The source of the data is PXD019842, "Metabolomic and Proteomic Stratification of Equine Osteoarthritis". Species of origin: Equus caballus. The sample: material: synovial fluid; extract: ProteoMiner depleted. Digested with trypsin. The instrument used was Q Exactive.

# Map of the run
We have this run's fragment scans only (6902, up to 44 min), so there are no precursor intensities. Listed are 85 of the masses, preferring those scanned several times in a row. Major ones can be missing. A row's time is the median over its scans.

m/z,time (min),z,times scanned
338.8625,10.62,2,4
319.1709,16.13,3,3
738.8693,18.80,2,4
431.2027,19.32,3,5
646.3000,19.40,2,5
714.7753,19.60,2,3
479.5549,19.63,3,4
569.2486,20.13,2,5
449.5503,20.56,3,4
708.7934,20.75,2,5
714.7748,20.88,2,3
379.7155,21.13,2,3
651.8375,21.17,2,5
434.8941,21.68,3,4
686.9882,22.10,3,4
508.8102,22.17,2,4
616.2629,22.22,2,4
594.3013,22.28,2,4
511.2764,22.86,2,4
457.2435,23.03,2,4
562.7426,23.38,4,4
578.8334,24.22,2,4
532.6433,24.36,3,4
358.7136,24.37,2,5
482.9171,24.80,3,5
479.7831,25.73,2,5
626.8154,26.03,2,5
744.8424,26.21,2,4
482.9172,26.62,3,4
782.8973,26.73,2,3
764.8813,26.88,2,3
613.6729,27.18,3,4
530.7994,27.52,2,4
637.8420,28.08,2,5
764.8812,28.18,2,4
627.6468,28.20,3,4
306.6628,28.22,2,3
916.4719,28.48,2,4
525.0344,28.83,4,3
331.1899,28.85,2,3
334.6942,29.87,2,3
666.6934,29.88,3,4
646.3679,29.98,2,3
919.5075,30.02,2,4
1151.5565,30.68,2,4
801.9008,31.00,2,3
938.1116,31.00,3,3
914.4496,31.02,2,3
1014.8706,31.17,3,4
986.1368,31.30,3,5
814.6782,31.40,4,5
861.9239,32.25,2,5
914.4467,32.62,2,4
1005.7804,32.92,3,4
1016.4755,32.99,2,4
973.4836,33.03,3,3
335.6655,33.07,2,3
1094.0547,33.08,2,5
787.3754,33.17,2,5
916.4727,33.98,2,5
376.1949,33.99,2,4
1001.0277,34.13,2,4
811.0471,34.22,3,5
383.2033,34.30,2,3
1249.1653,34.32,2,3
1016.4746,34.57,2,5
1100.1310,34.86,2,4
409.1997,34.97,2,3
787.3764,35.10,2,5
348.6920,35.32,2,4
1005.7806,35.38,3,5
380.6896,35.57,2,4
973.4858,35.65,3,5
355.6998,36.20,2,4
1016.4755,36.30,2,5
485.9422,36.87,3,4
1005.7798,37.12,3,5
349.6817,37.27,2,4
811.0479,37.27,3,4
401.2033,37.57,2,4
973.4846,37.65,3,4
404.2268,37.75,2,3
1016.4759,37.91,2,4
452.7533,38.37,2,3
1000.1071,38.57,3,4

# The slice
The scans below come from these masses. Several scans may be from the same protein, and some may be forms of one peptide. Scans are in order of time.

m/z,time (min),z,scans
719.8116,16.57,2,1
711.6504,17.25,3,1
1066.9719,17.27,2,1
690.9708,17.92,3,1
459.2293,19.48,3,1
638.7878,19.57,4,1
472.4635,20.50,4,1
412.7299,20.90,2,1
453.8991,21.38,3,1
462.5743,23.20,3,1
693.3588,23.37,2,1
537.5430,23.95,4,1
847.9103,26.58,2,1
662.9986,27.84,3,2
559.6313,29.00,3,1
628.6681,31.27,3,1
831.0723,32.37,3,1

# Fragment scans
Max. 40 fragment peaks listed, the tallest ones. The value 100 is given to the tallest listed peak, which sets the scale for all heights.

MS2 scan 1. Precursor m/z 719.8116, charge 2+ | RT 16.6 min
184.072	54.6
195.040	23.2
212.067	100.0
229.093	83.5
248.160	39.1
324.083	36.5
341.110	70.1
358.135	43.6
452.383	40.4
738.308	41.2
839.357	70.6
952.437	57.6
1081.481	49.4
Matched peaks:
212.067 b2-NH3
229.093 b2
248.160 y2
341.110 b3-NH3
358.135 b3
738.308 y6
839.357 y7
952.437 y8
1081.481 y9
Best candidate: NNEELTNSC[+57.0215]ETK (prob. 0.99)
Source protein: Thiol proteinase inhibitor (KNG1, A0A5F5PUE2)

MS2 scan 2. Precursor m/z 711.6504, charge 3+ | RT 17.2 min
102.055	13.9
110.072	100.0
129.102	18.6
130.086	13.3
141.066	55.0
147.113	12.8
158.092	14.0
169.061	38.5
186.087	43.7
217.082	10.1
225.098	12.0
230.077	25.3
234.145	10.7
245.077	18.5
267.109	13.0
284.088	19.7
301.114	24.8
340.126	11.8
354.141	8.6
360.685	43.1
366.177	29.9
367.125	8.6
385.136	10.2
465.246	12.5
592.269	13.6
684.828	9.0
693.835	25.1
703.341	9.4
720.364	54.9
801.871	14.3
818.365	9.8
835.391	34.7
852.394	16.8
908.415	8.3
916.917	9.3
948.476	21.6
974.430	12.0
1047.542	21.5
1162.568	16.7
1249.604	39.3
Matched peaks:
102.055 imm E
110.072 imm H
129.102 y1-H2O
130.086 y1-NH3
147.113 y1
158.092 a2
169.061 b2-NH3
186.087 b2
217.082 internal-SE
225.098 internal-HS
230.077 internal-ND
234.145 y2
245.077 internal-DE
267.109 internal-EH
284.088 b3-NH3
301.114 b3
340.126 internal-HSD
354.141 internal-SEH
360.685 y6 2+
684.828 y12-H2O 2+
693.835 y12 2+
703.341 y6-NH3
720.364 y6
801.871 y14 2+
818.365 y7-NH3
835.391 y7
852.394 y15 2+
916.917 y16 2+
948.476 y8
974.430 y17 2+
1047.542 y9
1162.568 y10
1249.604 y11
Best candidate: ANDETSEHSDVIDSRENSK (prob. 0.99)
Source protein: Secreted phosphoprotein 1 (SPP1, F7AYC1)

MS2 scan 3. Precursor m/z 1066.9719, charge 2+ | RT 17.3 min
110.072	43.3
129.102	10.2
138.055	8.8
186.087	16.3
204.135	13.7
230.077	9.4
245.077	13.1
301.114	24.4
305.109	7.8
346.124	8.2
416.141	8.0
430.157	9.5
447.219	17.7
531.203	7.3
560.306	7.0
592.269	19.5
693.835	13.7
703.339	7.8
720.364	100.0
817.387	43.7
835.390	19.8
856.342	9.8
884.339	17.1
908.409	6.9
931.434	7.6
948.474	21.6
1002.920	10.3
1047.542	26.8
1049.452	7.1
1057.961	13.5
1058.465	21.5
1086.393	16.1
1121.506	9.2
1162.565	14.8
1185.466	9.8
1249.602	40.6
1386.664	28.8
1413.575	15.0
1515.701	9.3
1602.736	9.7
Same neutral mass as scan 2, at another charge and at about the same time. Shared peaks include that scan's b3, y6, y7, y8, y9, y10, y11 and y12 2+.
Matched peaks:
110.072 imm H
129.102 y1-H2O
186.087 b2
230.077 internal-ND
245.077 internal-DE
301.114 b3
346.124 internal-DET
430.157 b4
531.203 b5
693.835 y12 2+
703.339 y6-NH3
720.364 y6
817.387 y7-H2O
835.390 y7
856.342 a8
884.339 b8
908.409 y16-NH3 2+
948.474 y8
1047.542 y9
1057.961 precursor-H2O 2+
1058.465 precursor-NH3 2+
1086.393 b10
1162.565 y10
1185.466 b11
1249.602 y11
1386.664 y12
1413.575 b13
1515.701 y13
1602.736 y14
Best candidate: ANDETSEHSDVIDSRENSK (prob. 0.99)
Source protein: Secreted phosphoprotein 1 (SPP1, F7AYC1)

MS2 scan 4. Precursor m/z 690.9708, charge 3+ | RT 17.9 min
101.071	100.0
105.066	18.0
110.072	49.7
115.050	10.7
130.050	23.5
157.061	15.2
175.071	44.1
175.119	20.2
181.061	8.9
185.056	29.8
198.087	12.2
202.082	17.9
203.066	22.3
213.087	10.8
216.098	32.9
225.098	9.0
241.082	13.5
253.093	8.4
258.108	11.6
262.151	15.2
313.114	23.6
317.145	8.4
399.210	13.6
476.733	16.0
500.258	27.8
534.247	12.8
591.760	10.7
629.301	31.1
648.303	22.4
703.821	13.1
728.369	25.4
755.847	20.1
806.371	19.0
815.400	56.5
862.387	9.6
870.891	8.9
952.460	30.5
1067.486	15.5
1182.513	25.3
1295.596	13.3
Matched peaks:
101.071 imm Q
110.072 imm H
175.071 a2
175.119 y1
185.056 b2-H2O
198.087 internal-SQ-H2O
203.066 b2
216.098 internal-SQ
225.098 internal-HS
253.093 internal-DH
258.108 internal-QE
262.151 y2
313.114 b3-H2O
317.145 internal-TSQ
399.210 y3
476.733 y8 2+
500.258 y4
534.247 y9 2+
591.760 y10 2+
629.301 y5
648.303 y11 2+
703.821 y12-NH3 2+
728.369 y6
755.847 y13 2+
806.371 y14 2+
815.400 y7
862.387 y15-NH3 2+
870.891 y15 2+
952.460 y8
1067.486 y9
1182.513 y10
1295.596 y11
Best candidate: DSQETSQLDDHSVETHSR (prob. 0.99)
Source protein: Secreted phosphoprotein 1 (SPP1, F7AYC1)

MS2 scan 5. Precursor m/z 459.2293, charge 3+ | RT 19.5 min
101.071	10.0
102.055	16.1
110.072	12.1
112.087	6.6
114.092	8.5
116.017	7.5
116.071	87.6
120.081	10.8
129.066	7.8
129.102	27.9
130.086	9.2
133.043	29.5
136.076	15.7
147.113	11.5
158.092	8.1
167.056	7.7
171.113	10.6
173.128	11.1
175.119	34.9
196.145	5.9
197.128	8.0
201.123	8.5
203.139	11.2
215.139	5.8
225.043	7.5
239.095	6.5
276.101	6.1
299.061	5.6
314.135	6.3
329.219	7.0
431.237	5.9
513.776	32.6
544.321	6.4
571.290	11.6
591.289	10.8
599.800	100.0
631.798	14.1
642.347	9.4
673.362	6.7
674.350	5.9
Matched peaks:
101.071 imm Q
102.055 imm E
112.087 imm R-NH3
158.092 y1-NH3
171.113 b2
175.119 y1
431.237 y3
544.321 y4
599.800 y10-CH4SO 2+
631.798 y10 2+
673.362 y5
Best candidate: IGDNM[+15.9949]RELQQR (prob. 0.90)
Source protein: Apolipoprotein A-IV (APOA4, A0A5F5PEE6)

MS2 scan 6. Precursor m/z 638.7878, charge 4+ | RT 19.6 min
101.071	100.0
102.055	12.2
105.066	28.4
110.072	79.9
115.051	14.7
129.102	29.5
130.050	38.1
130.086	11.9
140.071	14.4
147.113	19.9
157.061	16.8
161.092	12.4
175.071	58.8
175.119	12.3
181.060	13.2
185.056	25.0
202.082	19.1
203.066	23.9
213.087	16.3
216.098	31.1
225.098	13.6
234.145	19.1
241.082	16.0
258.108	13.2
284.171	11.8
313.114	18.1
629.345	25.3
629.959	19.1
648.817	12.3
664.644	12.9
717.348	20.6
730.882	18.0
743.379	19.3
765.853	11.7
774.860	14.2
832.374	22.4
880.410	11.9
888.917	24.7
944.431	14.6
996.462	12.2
Relative to scan 4, the neutral mass is about 481.23 Da heavier. The peaks in common include that scan's b2. Moved by the same mass, divided by the ion's charge: that scan's y2 to 743.379 (y6 here), y8 2+ to 717.348 (y12 2+ here), y9 2+ to 774.860 (y13 2+ here), y10 2+ to 832.374 (y14 2+ here), y11 2+ to 888.917 (y15 2+ here).
Matched peaks:
101.071 imm Q
102.055 imm E
110.072 imm H
129.102 y1-H2O
130.086 y1-NH3
147.113 y1
175.071 a2
185.056 b2-H2O
203.066 b2
216.098 internal-SQ
225.098 internal-HS
234.145 y2
258.108 internal-QE
313.114 b3-H2O
648.817 y11 2+
664.644 y17 3+
717.348 y12 2+
743.379 y6
765.853 y13-H2O 2+
774.860 y13 2+
832.374 y14 2+
880.410 y15-NH3 2+
888.917 y15 2+
944.431 y16-NH3 2+
996.462 y17 2+
Best candidate: DSQETSQLDDHSVETHSREHSK (prob. 0.90)
Source protein: Secreted phosphoprotein 1 (SPP1, F7AYC1)

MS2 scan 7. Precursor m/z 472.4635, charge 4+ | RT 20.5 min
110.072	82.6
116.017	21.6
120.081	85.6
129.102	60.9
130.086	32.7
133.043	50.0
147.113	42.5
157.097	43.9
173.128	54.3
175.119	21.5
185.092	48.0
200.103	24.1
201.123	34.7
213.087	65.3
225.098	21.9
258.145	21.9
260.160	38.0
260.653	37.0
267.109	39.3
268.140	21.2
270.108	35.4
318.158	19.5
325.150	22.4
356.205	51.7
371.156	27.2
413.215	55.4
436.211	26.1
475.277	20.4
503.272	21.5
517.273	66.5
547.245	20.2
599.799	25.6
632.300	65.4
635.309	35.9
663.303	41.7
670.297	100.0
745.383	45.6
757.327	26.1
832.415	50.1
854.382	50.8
Matched peaks:
110.072 imm H
120.081 imm F
129.102 y1-H2O
130.086 y1-NH3
133.043 imm C(cam)
147.113 y1
200.103 b2
258.145 y2-H2O
270.108 internal-PDG
356.205 b3
371.156 internal-PDGT
413.215 y3
475.277 a4
503.272 b4
635.309 a5
663.303 b5
670.297 y5
757.327 y6
854.382 y7
Best candidate: AQRFC[+57.0215]PDGTPSPC[+57.0215]HEK (prob. 0.99)
Source protein: Cartilage oligomeric matrix protein (COMP, F6U3D3)

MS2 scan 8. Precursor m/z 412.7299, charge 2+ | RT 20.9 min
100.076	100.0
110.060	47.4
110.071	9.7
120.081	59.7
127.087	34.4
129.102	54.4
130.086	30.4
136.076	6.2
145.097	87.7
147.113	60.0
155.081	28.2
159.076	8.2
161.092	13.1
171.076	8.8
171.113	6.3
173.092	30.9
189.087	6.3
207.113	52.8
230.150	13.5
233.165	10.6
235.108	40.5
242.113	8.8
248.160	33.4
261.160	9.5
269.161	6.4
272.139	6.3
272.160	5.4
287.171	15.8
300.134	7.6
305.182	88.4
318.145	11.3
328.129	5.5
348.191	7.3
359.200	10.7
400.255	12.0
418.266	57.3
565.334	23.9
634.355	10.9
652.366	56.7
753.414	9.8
Matched peaks:
120.081 imm F
129.102 y1-H2O
130.086 y1-NH3
145.097 a2
147.113 y1
155.081 b2-H2O
159.076 internal-GT
161.092 internal-TS-CO
171.076 internal-TS-H2O
171.113 internal-LG
173.092 b2
189.087 internal-TS
207.113 internal-SF-CO
230.150 y2-H2O
233.165 internal-FL-CO
235.108 internal-SF
242.113 b3-H2O
248.160 y2
261.160 internal-FL
272.160 internal-LGT
287.171 y3-H2O
305.182 y3
348.191 internal-SFL
400.255 y4-H2O
418.266 y4
565.334 y5
634.355 y6-H2O
652.366 y6
753.414 y7
Best candidate: ATSFLGTK (prob. 0.99)
Source protein: C4a anaphylatoxin (LOC100059239, A0A9L0R7H5)

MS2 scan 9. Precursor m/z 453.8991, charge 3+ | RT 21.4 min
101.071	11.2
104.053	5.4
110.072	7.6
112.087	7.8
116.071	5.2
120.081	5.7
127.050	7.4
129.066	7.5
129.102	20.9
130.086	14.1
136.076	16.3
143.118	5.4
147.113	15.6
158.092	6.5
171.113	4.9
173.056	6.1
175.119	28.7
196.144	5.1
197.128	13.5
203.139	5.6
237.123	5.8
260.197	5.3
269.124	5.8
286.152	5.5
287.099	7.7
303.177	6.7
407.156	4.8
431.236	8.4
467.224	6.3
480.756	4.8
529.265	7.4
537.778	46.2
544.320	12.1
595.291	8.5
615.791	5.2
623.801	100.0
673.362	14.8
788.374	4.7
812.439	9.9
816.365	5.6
Relative to scan 5, this peptide measures about 15.99 Da lighter. Recurring here: that scan's b2, y1, y3, y4 and y5. Moved by the same mass, divided by the ion's charge: that scan's y10 2+ to 623.801.
Matched peaks:
101.071 imm Q
104.053 imm M
112.087 imm R-NH3
143.118 a2
158.092 y1-NH3
171.113 b2
173.056 internal-GD
175.119 y1
286.152 y2-NH3
287.099 internal-GDN
303.177 y2
431.236 y3
480.756 y7 2+
537.778 y8 2+
544.320 y4
595.291 y9 2+
623.801 y10 2+
673.362 y5
788.374 a7
812.439 y6-NH3
816.365 b7
Best candidate: IGDNMRELQQR (prob. 0.99)
Source protein: Apolipoprotein A-IV (APOA4, A0A5F5PEE6)

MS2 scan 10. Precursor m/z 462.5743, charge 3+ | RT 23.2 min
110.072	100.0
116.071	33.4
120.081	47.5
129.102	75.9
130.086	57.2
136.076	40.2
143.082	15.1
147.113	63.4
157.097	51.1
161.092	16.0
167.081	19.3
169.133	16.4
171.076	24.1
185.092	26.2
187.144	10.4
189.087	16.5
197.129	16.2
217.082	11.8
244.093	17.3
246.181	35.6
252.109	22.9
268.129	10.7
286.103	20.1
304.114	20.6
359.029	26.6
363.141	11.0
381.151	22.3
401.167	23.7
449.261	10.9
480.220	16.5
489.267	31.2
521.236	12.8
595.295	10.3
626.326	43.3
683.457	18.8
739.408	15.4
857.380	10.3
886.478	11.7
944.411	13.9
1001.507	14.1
Matched peaks:
110.072 imm H
120.081 imm F
129.102 y1-H2O
130.086 y1-NH3
147.113 y1
157.097 internal-PS-CO
161.092 internal-ST-CO
167.081 internal-PS-H2O
169.133 a2
171.076 internal-ST-H2O
185.092 internal-PS
189.087 internal-ST
197.129 b2
217.082 internal-TD
244.093 internal-NE
246.181 y2
252.109 internal-HN
286.103 internal-STD-H2O
304.114 internal-STD
363.141 internal-HNE-H2O
381.151 internal-HNE
401.167 internal-PSTD
480.220 internal-HNEV
489.267 y4
595.295 y10 2+
626.326 y5
739.408 y6
886.478 y7
1001.507 y8
Best candidate: VPSTDFLHNEVK (prob. 0.99)
Source protein: SMB domain-containing protein (F6VTD3)

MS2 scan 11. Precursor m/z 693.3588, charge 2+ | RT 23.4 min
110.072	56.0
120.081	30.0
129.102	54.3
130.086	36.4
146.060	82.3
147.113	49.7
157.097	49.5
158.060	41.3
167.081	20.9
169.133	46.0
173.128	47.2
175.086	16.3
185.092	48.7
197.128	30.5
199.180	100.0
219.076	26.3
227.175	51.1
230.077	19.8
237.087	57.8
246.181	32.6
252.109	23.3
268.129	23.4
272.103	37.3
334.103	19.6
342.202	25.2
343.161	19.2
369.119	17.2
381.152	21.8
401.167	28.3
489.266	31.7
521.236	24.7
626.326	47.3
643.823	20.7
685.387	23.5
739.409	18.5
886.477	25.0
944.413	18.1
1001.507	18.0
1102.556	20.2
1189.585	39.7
The same neutral mass as scan 10, at another charge and at about the same time. Shared peaks include that scan's b2, y1, y2, y4, y5, y6, y7 and y8.
Matched peaks:
110.072 imm H
120.081 imm F
129.102 y1-H2O
130.086 y1-NH3
147.113 y1
169.133 a2
197.128 b2
246.181 y2
343.161 internal-NEV
381.152 internal-HNE
401.167 internal-PSTD
489.266 y4
626.326 y5
643.823 y11 2+
739.409 y6
886.477 y7
1001.507 y8
1102.556 y9
1189.585 y10
Best candidate: VPSTDFLHNEVK (prob. 0.99)
Source protein: SMB domain-containing protein (F6VTD3)

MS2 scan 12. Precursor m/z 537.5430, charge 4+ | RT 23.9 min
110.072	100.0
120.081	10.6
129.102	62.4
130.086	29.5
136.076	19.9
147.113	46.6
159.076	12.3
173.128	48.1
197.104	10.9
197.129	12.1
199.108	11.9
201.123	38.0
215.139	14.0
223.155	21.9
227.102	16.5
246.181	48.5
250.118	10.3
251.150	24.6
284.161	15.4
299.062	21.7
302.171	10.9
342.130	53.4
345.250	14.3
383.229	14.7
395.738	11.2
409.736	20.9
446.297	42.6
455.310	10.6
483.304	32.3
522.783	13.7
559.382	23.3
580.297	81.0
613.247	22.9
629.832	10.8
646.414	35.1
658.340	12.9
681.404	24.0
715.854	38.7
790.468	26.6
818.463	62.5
Matched peaks:
110.072 imm H
129.102 y1-H2O
130.086 y1-NH3
147.113 y1
159.076 internal-AS
173.128 y3 2+
197.104 b2-NH3
197.129 internal-VP
199.108 internal-PT
201.123 internal-SL
215.139 y4-NH3 2+
227.102 internal-PE
246.181 y2
284.161 internal-SLT-H2O
302.171 internal-SLT
342.130 internal-PED
345.250 y3
409.736 b8 2+
446.297 y4
455.310 a5
483.304 b5
522.783 b10 2+
559.382 y5
580.297 b11 2+
613.247 internal-PEDVGD
629.832 b12 2+
646.414 y6
658.340 b13 2+
681.404 b7
715.854 b14 2+
790.468 a8
818.463 b8
Best candidate: GRVAVPTHPEDVGDASLTVVK (prob. 0.99)
Source protein: Versican core protein (VCAN, A0A5F5PVK6)

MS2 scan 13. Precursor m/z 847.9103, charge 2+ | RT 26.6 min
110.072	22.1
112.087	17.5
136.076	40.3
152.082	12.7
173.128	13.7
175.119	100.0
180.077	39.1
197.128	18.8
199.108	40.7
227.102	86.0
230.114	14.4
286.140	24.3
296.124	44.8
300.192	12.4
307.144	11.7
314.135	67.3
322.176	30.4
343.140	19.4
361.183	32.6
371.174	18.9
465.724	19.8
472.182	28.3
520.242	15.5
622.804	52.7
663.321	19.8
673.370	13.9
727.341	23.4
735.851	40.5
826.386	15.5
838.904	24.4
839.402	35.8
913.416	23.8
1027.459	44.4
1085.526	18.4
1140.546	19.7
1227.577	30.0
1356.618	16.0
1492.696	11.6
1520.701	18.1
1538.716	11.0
Matched peaks: nothing assigned
Best candidate: none found

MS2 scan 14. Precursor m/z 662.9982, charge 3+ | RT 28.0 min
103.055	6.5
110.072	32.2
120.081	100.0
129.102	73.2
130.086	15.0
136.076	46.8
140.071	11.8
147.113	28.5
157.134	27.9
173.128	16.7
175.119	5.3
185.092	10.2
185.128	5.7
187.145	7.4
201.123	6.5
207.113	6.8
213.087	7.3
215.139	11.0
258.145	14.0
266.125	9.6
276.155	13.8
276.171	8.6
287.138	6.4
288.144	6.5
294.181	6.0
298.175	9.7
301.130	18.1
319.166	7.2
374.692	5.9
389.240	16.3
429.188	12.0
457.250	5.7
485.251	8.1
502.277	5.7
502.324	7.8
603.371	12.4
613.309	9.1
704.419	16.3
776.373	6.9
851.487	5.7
Matched peaks:
110.072 imm H
120.081 imm F
129.102 y1-H2O
130.086 y1-NH3
136.076 imm Y
147.113 y1
157.134 a2
185.128 b2
187.145 internal-TI-CO
215.139 internal-TI
258.145 y2-H2O
266.125 internal-HQ
276.155 y2
301.130 internal-YH
389.240 y3
429.188 internal-YHQ
485.251 b4
502.324 y4
603.371 y5
613.309 b5
704.419 y6
776.373 b6
851.487 y7
Best candidate: ALYHQYTDGSFTTILEK (prob. 0.99)
Source protein: Ceruloplasmin (CP, F6PQ46)

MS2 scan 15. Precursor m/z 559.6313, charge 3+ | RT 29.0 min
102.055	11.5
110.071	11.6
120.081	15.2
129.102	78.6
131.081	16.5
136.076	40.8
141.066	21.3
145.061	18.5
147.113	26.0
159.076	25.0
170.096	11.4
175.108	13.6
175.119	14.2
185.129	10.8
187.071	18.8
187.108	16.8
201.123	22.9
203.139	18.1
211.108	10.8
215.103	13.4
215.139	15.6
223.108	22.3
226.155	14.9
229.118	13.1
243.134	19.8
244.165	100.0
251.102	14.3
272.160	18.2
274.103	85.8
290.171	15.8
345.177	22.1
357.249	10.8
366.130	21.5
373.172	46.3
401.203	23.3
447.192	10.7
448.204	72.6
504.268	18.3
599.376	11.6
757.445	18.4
Matched peaks:
102.055 imm E
129.102 y1-H2O
136.076 imm Y
147.113 y1
159.076 a2
187.071 b2
226.155 y2-H2O
244.165 y2
272.160 a3
357.249 y3
366.130 internal-SYD
401.203 internal-SALE
599.376 y5
757.445 y7
Best candidate: ADLSYDVGVSALEIPK (prob. 0.90)
Source protein: Histidine-rich glycoprotein (hrg, A0A915VF08)

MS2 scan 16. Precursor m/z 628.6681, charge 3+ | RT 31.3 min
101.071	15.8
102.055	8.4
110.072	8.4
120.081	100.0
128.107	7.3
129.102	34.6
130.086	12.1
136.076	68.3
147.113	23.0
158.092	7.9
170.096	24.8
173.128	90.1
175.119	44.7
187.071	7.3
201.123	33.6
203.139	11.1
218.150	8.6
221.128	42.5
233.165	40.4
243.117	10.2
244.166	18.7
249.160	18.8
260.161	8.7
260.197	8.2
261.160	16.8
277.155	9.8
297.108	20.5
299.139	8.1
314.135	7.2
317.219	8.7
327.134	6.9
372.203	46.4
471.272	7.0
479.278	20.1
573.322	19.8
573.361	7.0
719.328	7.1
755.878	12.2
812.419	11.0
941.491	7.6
Matched peaks:
120.081 imm F
136.076 imm Y
158.092 y1-NH3
175.119 y1
233.165 a2
261.160 b2
479.278 y8 2+
755.878 y13 2+
812.419 b7
Best candidate: LFLSSTYDLGDILRDR (prob. 0.90)
Source protein: Corticosteroid-binding globulin (SERPINA6, F7DRS2)

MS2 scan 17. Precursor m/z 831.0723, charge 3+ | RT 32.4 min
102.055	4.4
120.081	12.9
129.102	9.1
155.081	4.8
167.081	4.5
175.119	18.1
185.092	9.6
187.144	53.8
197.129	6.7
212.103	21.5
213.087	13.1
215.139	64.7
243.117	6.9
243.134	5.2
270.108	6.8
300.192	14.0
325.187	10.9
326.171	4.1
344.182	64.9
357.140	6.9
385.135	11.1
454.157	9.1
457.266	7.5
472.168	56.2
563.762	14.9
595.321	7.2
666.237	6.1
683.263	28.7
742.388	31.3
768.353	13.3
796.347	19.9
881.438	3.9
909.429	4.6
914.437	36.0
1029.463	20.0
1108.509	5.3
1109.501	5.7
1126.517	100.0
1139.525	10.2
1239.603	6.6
Matched peaks:
102.055 imm E
120.081 imm F
155.081 internal-PG
175.119 y1
185.092 internal-DP-CO
187.144 a2
197.129 b2-H2O
213.087 internal-DP
215.139 b2
243.134 internal-LE
270.108 internal-PDG
326.171 b3-H2O
344.182 b3
385.135 internal-PDGD
457.266 b4
563.762 y10 2+
595.321 y5
742.388 y6
909.429 b9-H2O
914.437 y8
1029.463 y9
1108.509 y10-H2O
1126.517 y10
1139.525 b11
1239.603 y11
Best candidate: TLEIPGNSDPN[+0.9840]IIPDGDFSSFVR (prob. 0.85); or TLEIPGN[+0.9840]SDPNIIPDGDFSSFVR (prob. 0.10)
Source protein: C4a anaphylatoxin (LOC100059239, A0A9L0R7H5)

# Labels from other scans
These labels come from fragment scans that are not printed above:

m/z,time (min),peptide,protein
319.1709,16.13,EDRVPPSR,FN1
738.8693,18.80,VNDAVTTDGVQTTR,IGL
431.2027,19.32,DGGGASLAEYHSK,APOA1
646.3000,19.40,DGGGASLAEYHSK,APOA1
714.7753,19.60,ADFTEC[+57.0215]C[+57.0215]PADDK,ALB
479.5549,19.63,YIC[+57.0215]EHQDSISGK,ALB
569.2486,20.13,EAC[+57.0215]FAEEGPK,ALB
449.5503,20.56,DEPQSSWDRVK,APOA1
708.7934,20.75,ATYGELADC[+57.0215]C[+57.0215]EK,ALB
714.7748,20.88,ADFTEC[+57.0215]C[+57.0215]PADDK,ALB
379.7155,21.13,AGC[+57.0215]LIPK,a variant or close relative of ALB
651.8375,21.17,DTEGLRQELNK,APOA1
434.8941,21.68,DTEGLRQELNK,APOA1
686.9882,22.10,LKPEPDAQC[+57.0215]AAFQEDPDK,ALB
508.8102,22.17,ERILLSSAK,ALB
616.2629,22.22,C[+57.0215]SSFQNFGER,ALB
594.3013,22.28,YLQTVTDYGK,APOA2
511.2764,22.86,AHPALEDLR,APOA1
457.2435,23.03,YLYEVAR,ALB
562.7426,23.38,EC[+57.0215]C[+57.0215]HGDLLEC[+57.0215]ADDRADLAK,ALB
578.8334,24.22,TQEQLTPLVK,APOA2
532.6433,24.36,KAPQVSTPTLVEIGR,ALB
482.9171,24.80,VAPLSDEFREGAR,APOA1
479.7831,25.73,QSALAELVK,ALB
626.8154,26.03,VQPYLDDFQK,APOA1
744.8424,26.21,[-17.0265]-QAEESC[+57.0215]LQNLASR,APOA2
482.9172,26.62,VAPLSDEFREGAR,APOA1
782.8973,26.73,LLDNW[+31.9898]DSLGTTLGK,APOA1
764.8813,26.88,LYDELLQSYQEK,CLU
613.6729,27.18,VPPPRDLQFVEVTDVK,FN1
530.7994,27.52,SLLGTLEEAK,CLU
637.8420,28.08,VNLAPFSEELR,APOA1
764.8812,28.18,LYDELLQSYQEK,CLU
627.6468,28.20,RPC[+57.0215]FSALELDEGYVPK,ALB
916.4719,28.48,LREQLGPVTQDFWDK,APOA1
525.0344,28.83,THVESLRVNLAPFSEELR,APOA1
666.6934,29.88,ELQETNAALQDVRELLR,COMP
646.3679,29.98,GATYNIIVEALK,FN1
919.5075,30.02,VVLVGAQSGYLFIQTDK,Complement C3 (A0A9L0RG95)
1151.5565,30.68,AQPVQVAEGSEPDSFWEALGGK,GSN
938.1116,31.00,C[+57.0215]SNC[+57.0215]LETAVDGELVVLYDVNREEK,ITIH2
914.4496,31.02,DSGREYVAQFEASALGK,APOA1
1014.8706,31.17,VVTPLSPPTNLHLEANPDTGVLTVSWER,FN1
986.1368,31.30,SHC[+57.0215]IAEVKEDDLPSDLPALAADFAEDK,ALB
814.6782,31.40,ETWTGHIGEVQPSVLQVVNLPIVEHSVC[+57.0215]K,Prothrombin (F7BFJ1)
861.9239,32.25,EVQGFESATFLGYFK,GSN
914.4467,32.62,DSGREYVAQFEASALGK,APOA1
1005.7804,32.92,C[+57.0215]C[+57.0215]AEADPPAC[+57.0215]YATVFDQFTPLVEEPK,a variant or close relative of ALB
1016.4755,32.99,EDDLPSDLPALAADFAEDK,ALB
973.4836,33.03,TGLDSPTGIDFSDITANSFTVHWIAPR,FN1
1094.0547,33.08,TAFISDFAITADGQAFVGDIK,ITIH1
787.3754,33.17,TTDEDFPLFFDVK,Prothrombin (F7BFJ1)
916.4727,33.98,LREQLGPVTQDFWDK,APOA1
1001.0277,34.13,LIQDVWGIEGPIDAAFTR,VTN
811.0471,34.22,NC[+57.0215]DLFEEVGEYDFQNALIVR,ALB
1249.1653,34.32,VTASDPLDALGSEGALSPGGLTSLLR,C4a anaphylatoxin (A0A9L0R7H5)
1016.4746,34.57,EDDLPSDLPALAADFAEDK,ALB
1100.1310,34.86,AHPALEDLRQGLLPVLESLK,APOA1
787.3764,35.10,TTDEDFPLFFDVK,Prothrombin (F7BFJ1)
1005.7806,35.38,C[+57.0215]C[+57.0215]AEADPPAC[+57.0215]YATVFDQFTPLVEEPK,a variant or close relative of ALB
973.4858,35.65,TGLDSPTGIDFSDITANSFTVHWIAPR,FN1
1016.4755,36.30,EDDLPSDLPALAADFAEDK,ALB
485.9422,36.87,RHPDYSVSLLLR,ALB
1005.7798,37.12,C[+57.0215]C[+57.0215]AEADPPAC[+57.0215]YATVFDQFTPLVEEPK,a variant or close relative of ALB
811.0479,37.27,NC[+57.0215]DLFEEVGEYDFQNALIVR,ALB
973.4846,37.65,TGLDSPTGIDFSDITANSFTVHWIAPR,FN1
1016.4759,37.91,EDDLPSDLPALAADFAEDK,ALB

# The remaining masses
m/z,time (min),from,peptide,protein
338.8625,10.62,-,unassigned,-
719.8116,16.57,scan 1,NNEELTNSC[+57.0215]ETK,KNG1
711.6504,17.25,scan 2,ANDETSEHSDVIDSRENSK,SPP1
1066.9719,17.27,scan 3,ANDETSEHSDVIDSRENSK,SPP1
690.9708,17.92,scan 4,DSQETSQLDDHSVETHSR,SPP1
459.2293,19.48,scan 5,IGDNM[+15.9949]RELQQR,APOA4
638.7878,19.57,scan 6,DSQETSQLDDHSVETHSREHSK,SPP1
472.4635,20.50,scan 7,AQRFC[+57.0215]PDGTPSPC[+57.0215]HEK,COMP
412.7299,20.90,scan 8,ATSFLGTK,C4a anaphylatoxin (A0A9L0R7H5)
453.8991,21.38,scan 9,IGDNMRELQQR,APOA4
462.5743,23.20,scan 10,VPSTDFLHNEVK,SMB domain-containing protein (F6VTD3)
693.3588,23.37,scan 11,VPSTDFLHNEVK,SMB domain-containing protein (F6VTD3)
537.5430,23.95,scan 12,GRVAVPTHPEDVGDASLTVVK,VCAN
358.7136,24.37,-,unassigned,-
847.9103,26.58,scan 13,unassigned,-
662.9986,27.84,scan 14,ALYHQYTDGSFTTILEK,Ceruloplasmin (F6PQ46)
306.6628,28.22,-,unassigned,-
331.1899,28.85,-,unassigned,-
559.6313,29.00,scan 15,ADLSYDVGVSALEIPK,hrg
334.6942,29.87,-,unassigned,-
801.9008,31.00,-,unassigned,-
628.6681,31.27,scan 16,LFLSSTYDLGDILRDR,SERPINA6
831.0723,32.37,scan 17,TLEIPGNSDPN[+0.9840]IIPDGDFSSFVR (site uncertain),C4a anaphylatoxin (A0A9L0R7H5)
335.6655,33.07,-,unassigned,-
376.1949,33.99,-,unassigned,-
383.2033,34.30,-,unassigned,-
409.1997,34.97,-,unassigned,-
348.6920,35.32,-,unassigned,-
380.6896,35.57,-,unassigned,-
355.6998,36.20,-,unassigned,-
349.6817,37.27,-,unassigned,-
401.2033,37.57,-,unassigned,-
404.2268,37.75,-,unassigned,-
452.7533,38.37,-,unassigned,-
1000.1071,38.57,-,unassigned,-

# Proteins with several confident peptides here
- Scans 2, 3, 4 and 6: 3 peptides of Secreted phosphoprotein 1 (SPP1, F7AYC1). These scans cover residues 222-243 and 249-267 of its 313 residues.
- Scans 8 and 17: 2 peptides of C4a anaphylatoxin (LOC100059239, A0A9L0R7H5). These scans cover residues 957-979 and 1175-1182 of its 1744 residues.